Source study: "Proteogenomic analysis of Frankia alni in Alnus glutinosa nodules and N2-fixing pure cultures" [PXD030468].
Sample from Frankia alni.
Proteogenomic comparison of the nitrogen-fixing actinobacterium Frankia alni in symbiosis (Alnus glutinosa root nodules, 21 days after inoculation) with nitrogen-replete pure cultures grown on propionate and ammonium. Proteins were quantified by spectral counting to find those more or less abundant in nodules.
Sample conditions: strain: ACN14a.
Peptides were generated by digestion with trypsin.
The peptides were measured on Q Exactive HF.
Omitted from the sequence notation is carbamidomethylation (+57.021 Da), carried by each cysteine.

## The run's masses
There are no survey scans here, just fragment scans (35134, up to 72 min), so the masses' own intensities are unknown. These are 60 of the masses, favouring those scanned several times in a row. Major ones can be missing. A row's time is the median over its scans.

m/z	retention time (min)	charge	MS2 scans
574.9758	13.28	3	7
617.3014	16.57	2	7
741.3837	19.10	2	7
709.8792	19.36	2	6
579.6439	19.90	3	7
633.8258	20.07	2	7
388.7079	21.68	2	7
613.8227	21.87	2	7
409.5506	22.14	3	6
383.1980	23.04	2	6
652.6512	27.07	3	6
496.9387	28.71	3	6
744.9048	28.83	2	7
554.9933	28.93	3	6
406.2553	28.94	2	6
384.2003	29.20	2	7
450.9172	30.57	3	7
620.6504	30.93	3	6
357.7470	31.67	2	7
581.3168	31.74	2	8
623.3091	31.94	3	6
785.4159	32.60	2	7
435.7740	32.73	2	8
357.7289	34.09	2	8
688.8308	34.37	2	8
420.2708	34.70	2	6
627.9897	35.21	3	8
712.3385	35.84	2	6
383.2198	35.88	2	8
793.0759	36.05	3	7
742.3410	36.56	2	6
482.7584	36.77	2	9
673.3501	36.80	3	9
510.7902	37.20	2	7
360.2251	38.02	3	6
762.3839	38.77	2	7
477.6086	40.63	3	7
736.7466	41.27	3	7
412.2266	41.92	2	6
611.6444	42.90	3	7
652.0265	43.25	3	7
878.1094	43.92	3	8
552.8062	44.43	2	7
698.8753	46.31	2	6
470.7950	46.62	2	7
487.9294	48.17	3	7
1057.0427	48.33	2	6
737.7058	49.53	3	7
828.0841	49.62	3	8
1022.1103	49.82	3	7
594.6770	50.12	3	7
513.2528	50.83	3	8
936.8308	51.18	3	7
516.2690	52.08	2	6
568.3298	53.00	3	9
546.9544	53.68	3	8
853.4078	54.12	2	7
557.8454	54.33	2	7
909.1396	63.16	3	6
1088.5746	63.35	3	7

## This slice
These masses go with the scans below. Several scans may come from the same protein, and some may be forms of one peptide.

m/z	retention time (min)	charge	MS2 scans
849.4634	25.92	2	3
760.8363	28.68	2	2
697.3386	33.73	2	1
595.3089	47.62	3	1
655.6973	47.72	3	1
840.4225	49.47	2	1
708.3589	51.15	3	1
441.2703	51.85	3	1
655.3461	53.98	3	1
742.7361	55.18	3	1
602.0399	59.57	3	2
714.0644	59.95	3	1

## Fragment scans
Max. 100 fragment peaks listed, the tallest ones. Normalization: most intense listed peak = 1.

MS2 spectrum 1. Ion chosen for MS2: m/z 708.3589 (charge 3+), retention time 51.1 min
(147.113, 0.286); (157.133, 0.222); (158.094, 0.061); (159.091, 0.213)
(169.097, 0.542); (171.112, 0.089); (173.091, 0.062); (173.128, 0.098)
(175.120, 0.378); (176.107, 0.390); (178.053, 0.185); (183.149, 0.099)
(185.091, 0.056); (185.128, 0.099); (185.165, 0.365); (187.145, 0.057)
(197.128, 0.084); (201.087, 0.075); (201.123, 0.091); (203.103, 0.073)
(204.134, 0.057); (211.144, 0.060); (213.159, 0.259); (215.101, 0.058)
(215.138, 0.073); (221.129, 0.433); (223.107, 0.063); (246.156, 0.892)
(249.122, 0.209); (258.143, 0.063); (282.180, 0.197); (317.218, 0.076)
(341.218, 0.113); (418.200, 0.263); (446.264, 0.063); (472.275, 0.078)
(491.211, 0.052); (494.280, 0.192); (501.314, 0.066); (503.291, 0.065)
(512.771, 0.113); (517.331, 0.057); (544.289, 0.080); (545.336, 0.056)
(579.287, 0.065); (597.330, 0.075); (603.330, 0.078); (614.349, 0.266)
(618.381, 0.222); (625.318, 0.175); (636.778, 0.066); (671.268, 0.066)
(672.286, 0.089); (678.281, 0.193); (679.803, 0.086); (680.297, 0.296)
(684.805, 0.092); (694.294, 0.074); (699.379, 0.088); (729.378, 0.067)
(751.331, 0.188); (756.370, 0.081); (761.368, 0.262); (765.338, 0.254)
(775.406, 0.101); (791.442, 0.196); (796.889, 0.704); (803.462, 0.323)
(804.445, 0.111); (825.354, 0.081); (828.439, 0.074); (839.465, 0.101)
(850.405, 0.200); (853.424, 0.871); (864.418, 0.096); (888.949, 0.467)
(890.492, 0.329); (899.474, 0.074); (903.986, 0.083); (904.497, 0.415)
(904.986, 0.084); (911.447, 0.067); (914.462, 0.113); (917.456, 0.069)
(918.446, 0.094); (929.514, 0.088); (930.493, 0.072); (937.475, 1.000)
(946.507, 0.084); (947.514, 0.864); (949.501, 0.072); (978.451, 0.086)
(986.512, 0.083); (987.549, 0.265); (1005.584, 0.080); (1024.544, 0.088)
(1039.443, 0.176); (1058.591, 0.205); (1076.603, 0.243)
Best match: FTPALATLREGDVAFDGDAR picked at isotope +1
Estimated probability: 99%
Protein: 3-phosphoshikimate 1-carboxyvinyltransferase (aroA, Q0RD35)
Annotated peaks:
* 175.120 = y1
* 246.156 = y2
* 418.200 = y4
* 680.297 = y6
* 751.331 = y7
* 850.405 = y8
* 761.368 = y14++
* 796.889 = y15++
* 853.424 = y16++
* 888.949 = y17++
* 937.475 = y18++
* 625.318 = y18+++
* 249.122 = b2
* 158.094 = y1-NH3
* 221.129 = a2
* 282.180 = PAL internal

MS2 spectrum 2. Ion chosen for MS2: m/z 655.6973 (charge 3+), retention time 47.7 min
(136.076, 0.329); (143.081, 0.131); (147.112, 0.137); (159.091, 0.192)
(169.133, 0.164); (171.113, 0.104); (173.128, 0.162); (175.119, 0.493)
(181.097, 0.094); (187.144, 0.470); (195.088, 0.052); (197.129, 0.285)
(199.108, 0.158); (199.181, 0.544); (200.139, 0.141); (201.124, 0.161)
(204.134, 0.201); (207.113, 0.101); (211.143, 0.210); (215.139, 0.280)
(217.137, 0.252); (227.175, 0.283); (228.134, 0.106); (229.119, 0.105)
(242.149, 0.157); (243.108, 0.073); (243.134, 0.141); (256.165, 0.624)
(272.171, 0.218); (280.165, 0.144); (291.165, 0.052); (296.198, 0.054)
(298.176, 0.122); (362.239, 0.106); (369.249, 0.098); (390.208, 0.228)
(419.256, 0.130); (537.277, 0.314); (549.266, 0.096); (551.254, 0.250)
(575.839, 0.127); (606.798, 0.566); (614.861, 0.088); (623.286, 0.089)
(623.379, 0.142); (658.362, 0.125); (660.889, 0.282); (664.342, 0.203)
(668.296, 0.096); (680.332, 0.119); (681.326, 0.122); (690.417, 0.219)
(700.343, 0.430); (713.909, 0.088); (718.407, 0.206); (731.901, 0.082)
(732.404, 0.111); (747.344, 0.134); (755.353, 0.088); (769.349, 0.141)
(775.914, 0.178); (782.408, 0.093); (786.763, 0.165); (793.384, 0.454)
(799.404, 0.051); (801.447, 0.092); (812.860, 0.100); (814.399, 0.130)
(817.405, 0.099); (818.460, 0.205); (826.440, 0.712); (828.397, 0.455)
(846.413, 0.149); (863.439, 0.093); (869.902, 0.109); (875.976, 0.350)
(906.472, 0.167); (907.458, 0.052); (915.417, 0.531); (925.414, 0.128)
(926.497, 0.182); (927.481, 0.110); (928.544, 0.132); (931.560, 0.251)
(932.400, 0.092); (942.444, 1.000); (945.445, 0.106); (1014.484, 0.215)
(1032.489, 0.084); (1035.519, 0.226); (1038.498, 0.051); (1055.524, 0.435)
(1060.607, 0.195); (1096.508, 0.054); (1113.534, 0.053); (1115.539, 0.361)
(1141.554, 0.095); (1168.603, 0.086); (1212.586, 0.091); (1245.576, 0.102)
Best match: ITVTDDGLAIEPAPLRGAR
Estimated probability: 99%
Protein: 3-phosphoshikimate 1-carboxyvinyltransferase (aroA, Q0RD35)
Annotated peaks:
* 175.119 = y1
* 419.256 = y8++
* 575.839 = y11++
* 660.889 = y13++
* 718.407 = y14++
* 775.914 = y15++
* 826.440 = y16++
* 875.976 = y17++
* 926.497 = y18++
* 215.139 = b2
* 623.379 = y12-H2O++
* 197.129 = b2-H2O
* 296.198 = b3-H2O
* 187.144 = a2
Probable co-eluting peptide: HGVQELEIELQSQLSKK, charge 3, m/z 656.03; its peaks: y1 147.112, b2 195.088, y3 362.239, b5 551.254, b6 664.342, y6 690.417, b7 793.384, b8 906.472, y8 931.560

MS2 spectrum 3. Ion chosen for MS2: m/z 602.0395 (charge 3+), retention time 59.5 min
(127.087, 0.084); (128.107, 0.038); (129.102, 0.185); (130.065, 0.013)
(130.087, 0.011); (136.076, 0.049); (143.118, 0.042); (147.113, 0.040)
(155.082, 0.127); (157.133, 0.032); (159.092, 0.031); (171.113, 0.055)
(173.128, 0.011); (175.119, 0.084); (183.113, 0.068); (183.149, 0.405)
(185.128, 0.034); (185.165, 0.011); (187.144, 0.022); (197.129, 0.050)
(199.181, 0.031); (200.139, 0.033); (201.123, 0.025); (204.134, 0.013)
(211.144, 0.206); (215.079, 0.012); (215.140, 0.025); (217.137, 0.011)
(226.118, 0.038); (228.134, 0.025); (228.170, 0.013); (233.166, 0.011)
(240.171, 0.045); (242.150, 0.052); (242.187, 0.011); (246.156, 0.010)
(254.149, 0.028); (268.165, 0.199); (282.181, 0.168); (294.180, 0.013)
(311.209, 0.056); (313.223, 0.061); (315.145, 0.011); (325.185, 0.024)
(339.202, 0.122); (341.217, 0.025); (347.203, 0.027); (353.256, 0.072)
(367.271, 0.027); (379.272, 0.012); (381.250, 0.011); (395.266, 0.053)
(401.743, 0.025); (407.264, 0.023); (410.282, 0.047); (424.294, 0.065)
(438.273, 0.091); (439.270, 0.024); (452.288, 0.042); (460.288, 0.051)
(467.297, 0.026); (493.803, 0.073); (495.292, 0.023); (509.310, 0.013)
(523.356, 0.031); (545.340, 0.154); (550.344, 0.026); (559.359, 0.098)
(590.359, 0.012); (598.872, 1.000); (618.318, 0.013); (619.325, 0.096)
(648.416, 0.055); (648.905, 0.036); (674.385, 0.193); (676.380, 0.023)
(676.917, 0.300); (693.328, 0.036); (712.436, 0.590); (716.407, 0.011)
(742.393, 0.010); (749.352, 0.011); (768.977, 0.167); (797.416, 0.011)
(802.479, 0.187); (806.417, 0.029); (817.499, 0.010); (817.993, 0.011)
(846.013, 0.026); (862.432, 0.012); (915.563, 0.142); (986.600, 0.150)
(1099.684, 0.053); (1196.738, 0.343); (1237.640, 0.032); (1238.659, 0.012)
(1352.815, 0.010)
Best match: LGPLAGVPLALKDVLTAR
Estimated probability: 99%
Protein: Glutamyl-tRNA(Gln) amidotransferase subunit A (gatA, Q0RDI2)
Annotated peaks:
* 175.119 = y1
* 246.156 = y2
* 347.203 = y3
* 460.288 = y4
* 559.359 = y5
* 674.385 = y6
* 802.479 = y7
* 401.743 = y7++
* 915.563 = y8
* 986.600 = y9
* 493.803 = y9++
* 1099.684 = y10
* 550.344 = y10++
* 1196.738 = y11
* 598.872 = y11++
* 1352.815 = y13
* 676.917 = y13++
* 712.436 = y14++
* 768.977 = y15++
* 817.499 = y16++
* 545.340 = y16+++
* 846.013 = y17++
* 171.113 = b2
* 268.165 = b3
* 381.250 = b4
* 452.288 = b5
* 509.310 = b6
* 143.118 = a2
* 240.171 = a3
* 353.256 = a4
* 424.294 = a5
* 127.087 = GP-CO internal
* 155.082 = GP internal
* 157.133 = LA-CO internal
* 183.149 = PL-CO internal
* 185.128 = LA internal
* 187.144 = LT-CO internal
* 197.129 = VP internal
* 211.144 = PL internal
* 215.140 = LT internal
* 228.134 = AGV internal
* 242.150 = LAG internal
* 242.187 = LK internal
* 254.149 = GVP internal
* 282.181 = PLA internal
* 313.223 = ALK internal
* 325.185 = AGVP internal
* 339.202 = GPLA internal
* 341.217 = LAGV internal
* 395.266 = PLAL internal
* 438.273 = PLAGV internal

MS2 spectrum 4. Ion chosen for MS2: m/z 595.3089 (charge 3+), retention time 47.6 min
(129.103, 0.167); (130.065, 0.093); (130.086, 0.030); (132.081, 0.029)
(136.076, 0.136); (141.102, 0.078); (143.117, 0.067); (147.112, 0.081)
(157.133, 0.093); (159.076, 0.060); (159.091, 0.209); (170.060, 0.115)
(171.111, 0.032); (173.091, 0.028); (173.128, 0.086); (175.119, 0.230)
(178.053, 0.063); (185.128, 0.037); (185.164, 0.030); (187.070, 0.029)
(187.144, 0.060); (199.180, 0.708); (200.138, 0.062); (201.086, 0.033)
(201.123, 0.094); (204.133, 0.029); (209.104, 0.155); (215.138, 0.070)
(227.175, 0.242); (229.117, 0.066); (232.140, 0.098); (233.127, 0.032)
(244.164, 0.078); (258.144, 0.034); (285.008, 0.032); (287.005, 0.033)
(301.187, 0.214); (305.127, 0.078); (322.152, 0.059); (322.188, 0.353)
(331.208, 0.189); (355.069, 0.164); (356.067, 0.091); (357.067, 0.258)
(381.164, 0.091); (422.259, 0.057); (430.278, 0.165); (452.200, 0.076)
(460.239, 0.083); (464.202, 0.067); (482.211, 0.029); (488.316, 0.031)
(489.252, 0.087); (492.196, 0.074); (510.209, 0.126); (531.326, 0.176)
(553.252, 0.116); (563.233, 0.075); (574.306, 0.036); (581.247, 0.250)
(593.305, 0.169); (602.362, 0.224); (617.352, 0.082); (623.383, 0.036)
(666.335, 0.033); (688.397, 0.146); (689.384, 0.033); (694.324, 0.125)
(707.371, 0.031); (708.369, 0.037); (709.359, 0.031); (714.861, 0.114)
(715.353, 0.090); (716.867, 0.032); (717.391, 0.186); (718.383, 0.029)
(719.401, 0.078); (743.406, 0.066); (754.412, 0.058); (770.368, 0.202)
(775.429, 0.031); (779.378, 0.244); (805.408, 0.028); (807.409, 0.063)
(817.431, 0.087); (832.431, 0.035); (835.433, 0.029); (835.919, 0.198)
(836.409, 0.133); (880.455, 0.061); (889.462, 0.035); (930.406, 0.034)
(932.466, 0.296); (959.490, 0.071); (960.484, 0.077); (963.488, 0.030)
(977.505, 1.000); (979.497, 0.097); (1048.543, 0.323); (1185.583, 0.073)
Best match: ILEGWHAPYDATVVGR
Estimated probability: 99%
Protein: Glutamyl-tRNA(Gln) amidotransferase subunit A (gatA, Q0RDI2)
Annotated peaks:
* 175.119 = y1
* 232.140 = y2
* 331.208 = y3
* 430.278 = y4
* 531.326 = y5
* 602.362 = y6
* 717.391 = y7
* 880.455 = y8
* 977.505 = y9
* 489.252 = y9++
* 1048.543 = y10
* 593.305 = y11++
* 714.861 = y13++
* 779.378 = y14++
* 835.919 = y15++
* 227.175 = b2
* 807.409 = b7
* 805.408 = b15++
* 959.490 = y9-H2O
* 960.484 = y9-NH3
* 770.368 = y14-H2O++
* 199.180 = a2
* 159.076 = EG-CO internal
* 173.091 = AT internal
* 173.128 = TV-CO internal
* 187.070 = EG internal
* 201.123 = TV internal
* 209.104 = HA internal
* 381.164 = GWH internal
* 510.209 = EGWH internal
* 136.076 = imm. Y
* 159.091 = imm. W

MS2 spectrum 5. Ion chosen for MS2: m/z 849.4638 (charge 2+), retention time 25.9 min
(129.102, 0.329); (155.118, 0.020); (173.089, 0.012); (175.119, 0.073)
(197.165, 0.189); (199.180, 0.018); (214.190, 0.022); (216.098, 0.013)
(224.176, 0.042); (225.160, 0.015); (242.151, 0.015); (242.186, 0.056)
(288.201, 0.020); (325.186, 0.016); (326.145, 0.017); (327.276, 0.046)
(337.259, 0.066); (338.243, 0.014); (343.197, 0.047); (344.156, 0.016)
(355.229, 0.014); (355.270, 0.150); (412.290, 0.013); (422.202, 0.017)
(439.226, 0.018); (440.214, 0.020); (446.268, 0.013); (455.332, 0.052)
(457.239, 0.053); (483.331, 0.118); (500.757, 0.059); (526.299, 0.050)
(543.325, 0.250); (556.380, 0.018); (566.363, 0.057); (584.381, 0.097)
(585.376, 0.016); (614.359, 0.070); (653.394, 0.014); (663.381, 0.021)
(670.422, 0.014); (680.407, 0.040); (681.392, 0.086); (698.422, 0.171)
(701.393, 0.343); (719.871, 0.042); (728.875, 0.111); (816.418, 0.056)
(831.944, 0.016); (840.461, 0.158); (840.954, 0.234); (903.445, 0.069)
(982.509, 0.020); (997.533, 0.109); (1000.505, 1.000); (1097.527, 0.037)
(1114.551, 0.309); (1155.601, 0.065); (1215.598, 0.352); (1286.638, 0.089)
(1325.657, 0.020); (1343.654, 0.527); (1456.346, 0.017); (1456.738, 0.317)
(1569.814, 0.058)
Best match: unidentified

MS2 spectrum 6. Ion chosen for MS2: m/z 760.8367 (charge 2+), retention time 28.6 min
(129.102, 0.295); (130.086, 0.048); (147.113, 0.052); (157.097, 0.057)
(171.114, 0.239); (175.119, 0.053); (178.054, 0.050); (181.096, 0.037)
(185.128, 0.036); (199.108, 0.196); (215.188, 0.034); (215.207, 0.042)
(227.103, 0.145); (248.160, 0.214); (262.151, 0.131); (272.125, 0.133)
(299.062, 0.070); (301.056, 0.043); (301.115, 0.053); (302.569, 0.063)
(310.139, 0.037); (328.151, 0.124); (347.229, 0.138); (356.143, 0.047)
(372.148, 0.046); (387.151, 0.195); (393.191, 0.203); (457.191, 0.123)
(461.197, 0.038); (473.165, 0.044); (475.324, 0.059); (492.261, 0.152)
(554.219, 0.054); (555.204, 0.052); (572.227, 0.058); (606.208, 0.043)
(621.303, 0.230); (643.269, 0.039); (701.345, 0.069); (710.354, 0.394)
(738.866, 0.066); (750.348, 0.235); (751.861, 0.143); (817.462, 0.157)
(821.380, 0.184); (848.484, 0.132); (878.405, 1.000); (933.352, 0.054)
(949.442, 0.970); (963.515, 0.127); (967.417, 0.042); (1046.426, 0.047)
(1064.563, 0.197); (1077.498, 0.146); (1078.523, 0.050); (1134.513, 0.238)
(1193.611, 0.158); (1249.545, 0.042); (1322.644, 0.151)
Best match: VGDDGQAGAEEVMSR
Estimated probability: 99%
Protein: Glutamyl-tRNA(Gln) amidotransferase subunit A (gatA, Q0RDI2)
Annotated peaks:
* 175.119 = y1
* 262.151 = y2
* 393.191 = y3
* 492.261 = y4
* 621.303 = y5
* 750.348 = y6
* 821.380 = y7
* 878.405 = y8
* 949.442 = y9
* 1077.498 = y10
* 1134.513 = y11
* 1249.545 = y12
* 157.097 = b2
* 272.125 = b3
* 387.151 = b4
* 572.227 = b6
* 643.269 = b7
* 554.219 = b6-H2O
* 555.204 = b6-NH3
* 129.102 = a2
* 301.115 = DGQ internal

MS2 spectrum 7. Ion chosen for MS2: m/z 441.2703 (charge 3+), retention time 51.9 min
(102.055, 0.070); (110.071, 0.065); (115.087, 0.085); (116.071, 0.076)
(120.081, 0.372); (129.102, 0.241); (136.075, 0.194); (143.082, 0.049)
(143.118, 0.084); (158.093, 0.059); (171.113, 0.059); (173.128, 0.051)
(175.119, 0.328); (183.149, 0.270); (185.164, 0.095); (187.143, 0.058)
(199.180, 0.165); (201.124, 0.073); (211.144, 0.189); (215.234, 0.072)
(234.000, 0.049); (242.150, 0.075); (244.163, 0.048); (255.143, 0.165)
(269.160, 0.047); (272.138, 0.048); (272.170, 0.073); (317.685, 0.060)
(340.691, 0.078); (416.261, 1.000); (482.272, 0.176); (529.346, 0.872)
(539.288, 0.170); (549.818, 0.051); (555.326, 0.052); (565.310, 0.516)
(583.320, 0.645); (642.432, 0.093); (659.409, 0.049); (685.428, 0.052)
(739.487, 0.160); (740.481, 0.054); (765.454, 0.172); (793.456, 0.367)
Best match: DRPLTPLLGALR
Estimated probability: 99%
Protein: 3-phosphoshikimate 1-carboxyvinyltransferase (aroA, Q0RD35)
Annotated peaks:
* 175.119 = y1
* 416.261 = y4
* 529.346 = y5
* 642.432 = y6
* 739.487 = y7
* 272.138 = b2
* 482.272 = b4
* 583.320 = b5
* 340.691 = b6++
* 793.456 = b7
* 158.093 = y1-NH3
* 565.310 = b5-H2O
* 555.326 = a5
* 143.118 = LG-CO internal
* 171.113 = LG internal
* 183.149 = PL-CO internal
* 211.144 = PL internal
* 242.150 = LGA internal

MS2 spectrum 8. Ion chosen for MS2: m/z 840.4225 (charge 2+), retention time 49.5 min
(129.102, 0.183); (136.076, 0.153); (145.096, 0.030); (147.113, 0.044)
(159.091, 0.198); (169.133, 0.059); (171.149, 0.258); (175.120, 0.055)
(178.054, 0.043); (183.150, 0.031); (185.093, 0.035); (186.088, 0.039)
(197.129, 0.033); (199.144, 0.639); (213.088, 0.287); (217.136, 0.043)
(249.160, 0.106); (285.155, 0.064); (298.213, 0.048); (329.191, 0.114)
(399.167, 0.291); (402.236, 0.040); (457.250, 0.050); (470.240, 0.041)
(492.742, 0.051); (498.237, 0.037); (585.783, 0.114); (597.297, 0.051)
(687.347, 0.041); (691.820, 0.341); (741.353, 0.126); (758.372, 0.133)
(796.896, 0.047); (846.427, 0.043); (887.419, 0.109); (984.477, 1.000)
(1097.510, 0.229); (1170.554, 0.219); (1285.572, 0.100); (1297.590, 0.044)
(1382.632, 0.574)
Best match: VVVPDWPEATEQPGR
Estimated probability: 99%
Protein: 3-phosphoshikimate 1-carboxyvinyltransferase (aroA, Q0RD35)
Annotated peaks:
* 175.120 = y1
* 329.191 = y3
* 457.250 = y4
* 687.347 = y6
* 758.372 = y7
* 887.419 = y8
* 984.477 = y9
* 492.742 = y9++
* 1170.554 = y10
* 585.783 = y10++
* 1285.572 = y11
* 1382.632 = y12
* 691.820 = y12++
* 741.353 = y13++
* 199.144 = b2
* 298.213 = b3
* 171.149 = a2
* 169.133 = VP-CO internal
* 185.093 = PD-CO internal
* 197.129 = VP internal
* 213.088 = PD internal
* 399.167 = PDW internal
* 498.237 = VPDW internal
* 159.091 = imm. W

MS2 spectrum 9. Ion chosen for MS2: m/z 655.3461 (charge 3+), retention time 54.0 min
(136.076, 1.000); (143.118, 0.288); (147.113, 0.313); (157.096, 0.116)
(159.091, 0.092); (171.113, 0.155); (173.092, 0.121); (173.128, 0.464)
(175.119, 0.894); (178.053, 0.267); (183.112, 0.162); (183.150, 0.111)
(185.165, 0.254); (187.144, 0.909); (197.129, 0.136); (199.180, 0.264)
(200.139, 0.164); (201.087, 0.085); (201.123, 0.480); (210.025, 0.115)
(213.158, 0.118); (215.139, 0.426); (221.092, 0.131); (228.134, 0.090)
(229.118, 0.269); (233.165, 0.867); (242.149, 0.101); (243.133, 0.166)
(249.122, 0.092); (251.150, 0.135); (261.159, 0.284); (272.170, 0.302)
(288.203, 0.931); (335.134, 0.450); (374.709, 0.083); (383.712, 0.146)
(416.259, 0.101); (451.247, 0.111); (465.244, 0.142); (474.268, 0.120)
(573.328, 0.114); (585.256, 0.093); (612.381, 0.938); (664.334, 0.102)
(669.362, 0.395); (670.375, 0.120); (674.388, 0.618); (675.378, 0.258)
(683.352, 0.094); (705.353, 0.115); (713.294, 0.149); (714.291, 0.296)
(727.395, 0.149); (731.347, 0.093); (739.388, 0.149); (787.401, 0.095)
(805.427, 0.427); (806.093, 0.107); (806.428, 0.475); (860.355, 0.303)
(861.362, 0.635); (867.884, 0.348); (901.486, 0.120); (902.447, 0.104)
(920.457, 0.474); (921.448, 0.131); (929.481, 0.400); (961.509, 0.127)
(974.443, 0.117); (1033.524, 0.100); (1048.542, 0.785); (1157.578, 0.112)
Best match: GTRLPSGPYLDMTVADLR picked at isotope +2
Estimated probability: 99%
Protein: 3-phosphoshikimate 1-carboxyvinyltransferase (aroA, Q0RD35)
Annotated peaks:
* 175.119 = y1
* 288.203 = y2
* 474.268 = y4
* 573.328 = y5
* 674.388 = y6
* 805.427 = y7
* 920.457 = y8
* 1033.524 = y9
* 669.362 = b7
* 383.712 = b8++
* 929.481 = b9
* 465.244 = b9++
* 1157.578 = b11
* 787.401 = y7-H2O
* 902.447 = y8-H2O
* 374.709 = b8-H2O++
* 901.486 = a9
* 136.076 = imm. Y
* 806.428 = y7 13C

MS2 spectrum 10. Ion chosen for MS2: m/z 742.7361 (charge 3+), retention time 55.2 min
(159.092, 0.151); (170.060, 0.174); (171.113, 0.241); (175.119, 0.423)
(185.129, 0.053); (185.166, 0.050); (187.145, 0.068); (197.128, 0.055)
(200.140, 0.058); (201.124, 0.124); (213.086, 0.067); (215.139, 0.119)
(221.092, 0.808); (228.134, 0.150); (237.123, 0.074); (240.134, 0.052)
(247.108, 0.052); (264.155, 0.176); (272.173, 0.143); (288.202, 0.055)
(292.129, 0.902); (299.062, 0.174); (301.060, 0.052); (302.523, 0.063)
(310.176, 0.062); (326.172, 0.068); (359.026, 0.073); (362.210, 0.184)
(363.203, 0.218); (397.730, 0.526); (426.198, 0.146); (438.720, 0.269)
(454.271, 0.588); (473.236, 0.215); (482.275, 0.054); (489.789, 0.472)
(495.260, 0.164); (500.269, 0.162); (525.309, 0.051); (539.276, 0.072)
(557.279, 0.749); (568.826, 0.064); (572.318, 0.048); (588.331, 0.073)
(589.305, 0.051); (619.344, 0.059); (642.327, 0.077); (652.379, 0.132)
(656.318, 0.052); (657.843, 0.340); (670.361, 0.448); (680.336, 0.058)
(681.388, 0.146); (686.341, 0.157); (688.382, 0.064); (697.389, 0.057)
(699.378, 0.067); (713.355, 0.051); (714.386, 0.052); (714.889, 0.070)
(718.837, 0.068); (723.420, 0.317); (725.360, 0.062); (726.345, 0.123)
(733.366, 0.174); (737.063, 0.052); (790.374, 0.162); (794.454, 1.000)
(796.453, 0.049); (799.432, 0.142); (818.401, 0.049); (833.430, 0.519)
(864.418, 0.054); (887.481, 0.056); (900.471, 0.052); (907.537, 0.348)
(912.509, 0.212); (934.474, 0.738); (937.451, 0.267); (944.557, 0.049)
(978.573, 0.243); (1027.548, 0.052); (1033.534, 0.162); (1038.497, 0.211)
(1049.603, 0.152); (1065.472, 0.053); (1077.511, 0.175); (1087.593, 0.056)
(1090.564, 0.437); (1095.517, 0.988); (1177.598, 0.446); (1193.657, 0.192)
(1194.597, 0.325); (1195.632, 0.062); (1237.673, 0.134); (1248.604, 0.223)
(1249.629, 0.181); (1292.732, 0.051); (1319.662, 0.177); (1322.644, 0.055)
Best match: IRPDAVAALAASGVTYLGTSHR
Estimated probability: 99%
Protein: Phosphoserine aminotransferase (serC, Q0RUF0)
Annotated peaks:
* 175.119 = y1
* 557.279 = y5
* 670.361 = y6
* 833.430 = y7
* 934.474 = y8
* 1033.534 = y9
* 1090.564 = y10
* 1177.598 = y11
* 589.305 = y11++
* 1319.662 = y13
* 482.275 = b4
* 652.379 = b6
* 723.420 = b7
* 362.210 = b7++
* 794.454 = b8
* 397.730 = b8++
* 907.537 = b9
* 454.271 = b9++
* 978.573 = b10
* 489.789 = b10++
* 1049.603 = b11
* 525.309 = b11++
* 568.826 = b12++
* 1193.657 = b13
* 1292.732 = b14
* 697.389 = b15++
* 539.276 = y5-H2O
* 588.331 = b13-H2O++
* 688.382 = b15-H2O++
* 737.063 = parent-NH3+++
* 171.113 = AV internal
* 185.129 = AL internal
* 201.124 = VT internal
* 213.086 = PD internal

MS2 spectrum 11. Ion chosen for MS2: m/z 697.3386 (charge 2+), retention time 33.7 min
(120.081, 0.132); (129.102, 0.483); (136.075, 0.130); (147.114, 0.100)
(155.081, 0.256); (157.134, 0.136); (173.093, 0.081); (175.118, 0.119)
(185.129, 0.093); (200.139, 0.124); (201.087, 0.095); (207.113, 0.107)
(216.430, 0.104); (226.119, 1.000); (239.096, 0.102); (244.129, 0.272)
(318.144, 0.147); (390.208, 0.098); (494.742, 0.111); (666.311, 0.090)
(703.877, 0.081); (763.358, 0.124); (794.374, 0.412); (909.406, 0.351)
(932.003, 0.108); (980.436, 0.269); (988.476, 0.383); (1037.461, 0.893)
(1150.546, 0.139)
Best match: ATALGADGAFESGAR
Estimated probability: 99%
Protein: Zinc-containing alcohol dehydrogenase (FRAAL5983, Q0RD65)
Annotated peaks:
* 175.118 = y1
* 390.208 = y4
* 666.311 = y6
* 794.374 = y8
* 909.406 = y9
* 980.436 = y10
* 1037.461 = y11
* 1150.546 = y12
* 173.093 = b2
* 244.129 = b3
* 155.081 = b2-H2O
* 226.119 = b3-H2O
* 157.134 = AL-CO internal
* 185.129 = AL internal
* 120.081 = imm. F

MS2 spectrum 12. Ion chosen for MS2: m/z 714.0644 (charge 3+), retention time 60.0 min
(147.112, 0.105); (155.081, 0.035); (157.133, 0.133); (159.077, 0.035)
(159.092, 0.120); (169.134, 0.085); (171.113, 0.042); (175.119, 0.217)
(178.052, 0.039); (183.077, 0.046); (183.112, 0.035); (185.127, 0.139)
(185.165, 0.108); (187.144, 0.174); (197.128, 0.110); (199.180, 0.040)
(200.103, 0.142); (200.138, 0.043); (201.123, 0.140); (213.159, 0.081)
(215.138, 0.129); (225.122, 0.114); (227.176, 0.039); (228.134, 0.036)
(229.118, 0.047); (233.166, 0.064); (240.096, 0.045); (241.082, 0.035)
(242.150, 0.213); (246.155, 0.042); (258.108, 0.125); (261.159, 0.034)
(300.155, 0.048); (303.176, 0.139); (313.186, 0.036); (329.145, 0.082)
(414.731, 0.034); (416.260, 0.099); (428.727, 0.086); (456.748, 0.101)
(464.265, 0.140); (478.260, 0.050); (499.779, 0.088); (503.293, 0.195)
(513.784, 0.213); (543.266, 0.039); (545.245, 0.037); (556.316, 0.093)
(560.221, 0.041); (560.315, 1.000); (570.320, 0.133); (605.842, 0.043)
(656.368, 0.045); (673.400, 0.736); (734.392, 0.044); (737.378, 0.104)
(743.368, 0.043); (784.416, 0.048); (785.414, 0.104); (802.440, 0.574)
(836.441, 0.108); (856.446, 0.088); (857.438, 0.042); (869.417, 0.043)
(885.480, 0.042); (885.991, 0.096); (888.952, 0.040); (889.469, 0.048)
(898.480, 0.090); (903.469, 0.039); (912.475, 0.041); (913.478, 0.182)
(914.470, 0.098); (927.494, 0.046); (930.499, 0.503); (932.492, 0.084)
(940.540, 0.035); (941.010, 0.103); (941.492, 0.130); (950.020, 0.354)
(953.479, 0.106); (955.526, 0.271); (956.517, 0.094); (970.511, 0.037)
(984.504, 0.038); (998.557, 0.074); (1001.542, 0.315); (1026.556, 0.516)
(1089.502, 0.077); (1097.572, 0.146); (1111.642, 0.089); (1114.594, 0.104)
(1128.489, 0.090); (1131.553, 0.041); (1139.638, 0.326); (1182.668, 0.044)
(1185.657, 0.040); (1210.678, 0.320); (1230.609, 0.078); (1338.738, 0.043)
Best match: LQETDRLVALAQELGSLGAR
Estimated probability: 99%
Protein: 3-phosphoshikimate 1-carboxyvinyltransferase (aroA, Q0RD35)
Annotated peaks:
* 175.119 = y1
* 246.155 = y2
* 303.176 = y3
* 416.260 = y4
* 503.293 = y5
* 560.315 = y6
* 673.400 = y7
* 802.440 = y8
* 930.499 = y9
* 1001.542 = y10
* 1185.657 = y12
* 950.020 = y18++
* 242.150 = b2
* 743.368 = b6
* 856.446 = b7
* 428.727 = b7++
* 955.526 = b8
* 478.260 = b8++
* 1026.556 = b9
* 513.784 = b9++
* 1139.638 = b10
* 570.320 = b10++
* 1210.678 = b11
* 605.842 = b11++
* 1338.738 = b12
* 734.392 = b13++
* 656.368 = y7-NH3
* 785.414 = y8-NH3
* 913.478 = y9-NH3
* 456.748 = y9-H2O++
* 984.504 = y10-NH3
* 941.010 = y18-H2O++
* 941.492 = y18-NH3++
* 225.122 = b2-NH3
* 998.557 = a9
* 1111.642 = a10
* 157.133 = AL-CO internal
* 171.113 = VA internal
* 183.112 = SL-H2O internal
* 185.127 = AL internal
* 185.165 = LV-CO internal
* 200.103 = AQ internal
* 201.123 = SL internal
* 213.159 = LV internal
* 240.096 = QE-H2O internal
* 258.108 = QE internal
* 300.155 = ELG internal
* 313.186 = LAQ internal
* 329.145 = AQE internal

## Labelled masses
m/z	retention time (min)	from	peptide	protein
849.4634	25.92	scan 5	unknown	-
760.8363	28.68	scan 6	VGDDGQAGAEEVMSR	gatA
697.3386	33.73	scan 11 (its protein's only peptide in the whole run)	ATALGADGAFESGAR	Zinc-containing alcohol dehydrogenase (Q0RD65) (rests on one peptide)
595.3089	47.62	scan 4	ILEGWHAPYDATVVGR	gatA
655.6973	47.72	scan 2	ITVTDDGLAIEPAPLRGAR	aroA
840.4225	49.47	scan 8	VVVPDWPEATEQPGR	aroA
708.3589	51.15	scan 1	FTPALATLREGDVAFDGDAR picked at isotope +1	aroA
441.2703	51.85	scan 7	DRPLTPLLGALR	aroA
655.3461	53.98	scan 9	GTRLPSGPYLDMTVADLR picked at isotope +2	aroA
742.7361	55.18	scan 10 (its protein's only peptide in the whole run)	IRPDAVAALAASGVTYLGTSHR	serC (rests on one peptide)
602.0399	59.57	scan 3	LGPLAGVPLALKDVLTAR	gatA
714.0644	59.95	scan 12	LQETDRLVALAQELGSLGAR	aroA

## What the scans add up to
- Scans 1, 2, 7, 8, 9 and 12: 6 peptides of 3-phosphoshikimate 1-carboxyvinyltransferase (aroA, Q0RD35). These scans cover residues 112-131, 134-145, 202-219, 273-287 and 353-391 of its 439 residues.
- Scans 3, 4 and 6: 3 peptides of Glutamyl-tRNA(Gln) amidotransferase subunit A (gatA, Q0RDI2). These scans cover residues 93-110, 120-135 and 359-373 of its 519 residues.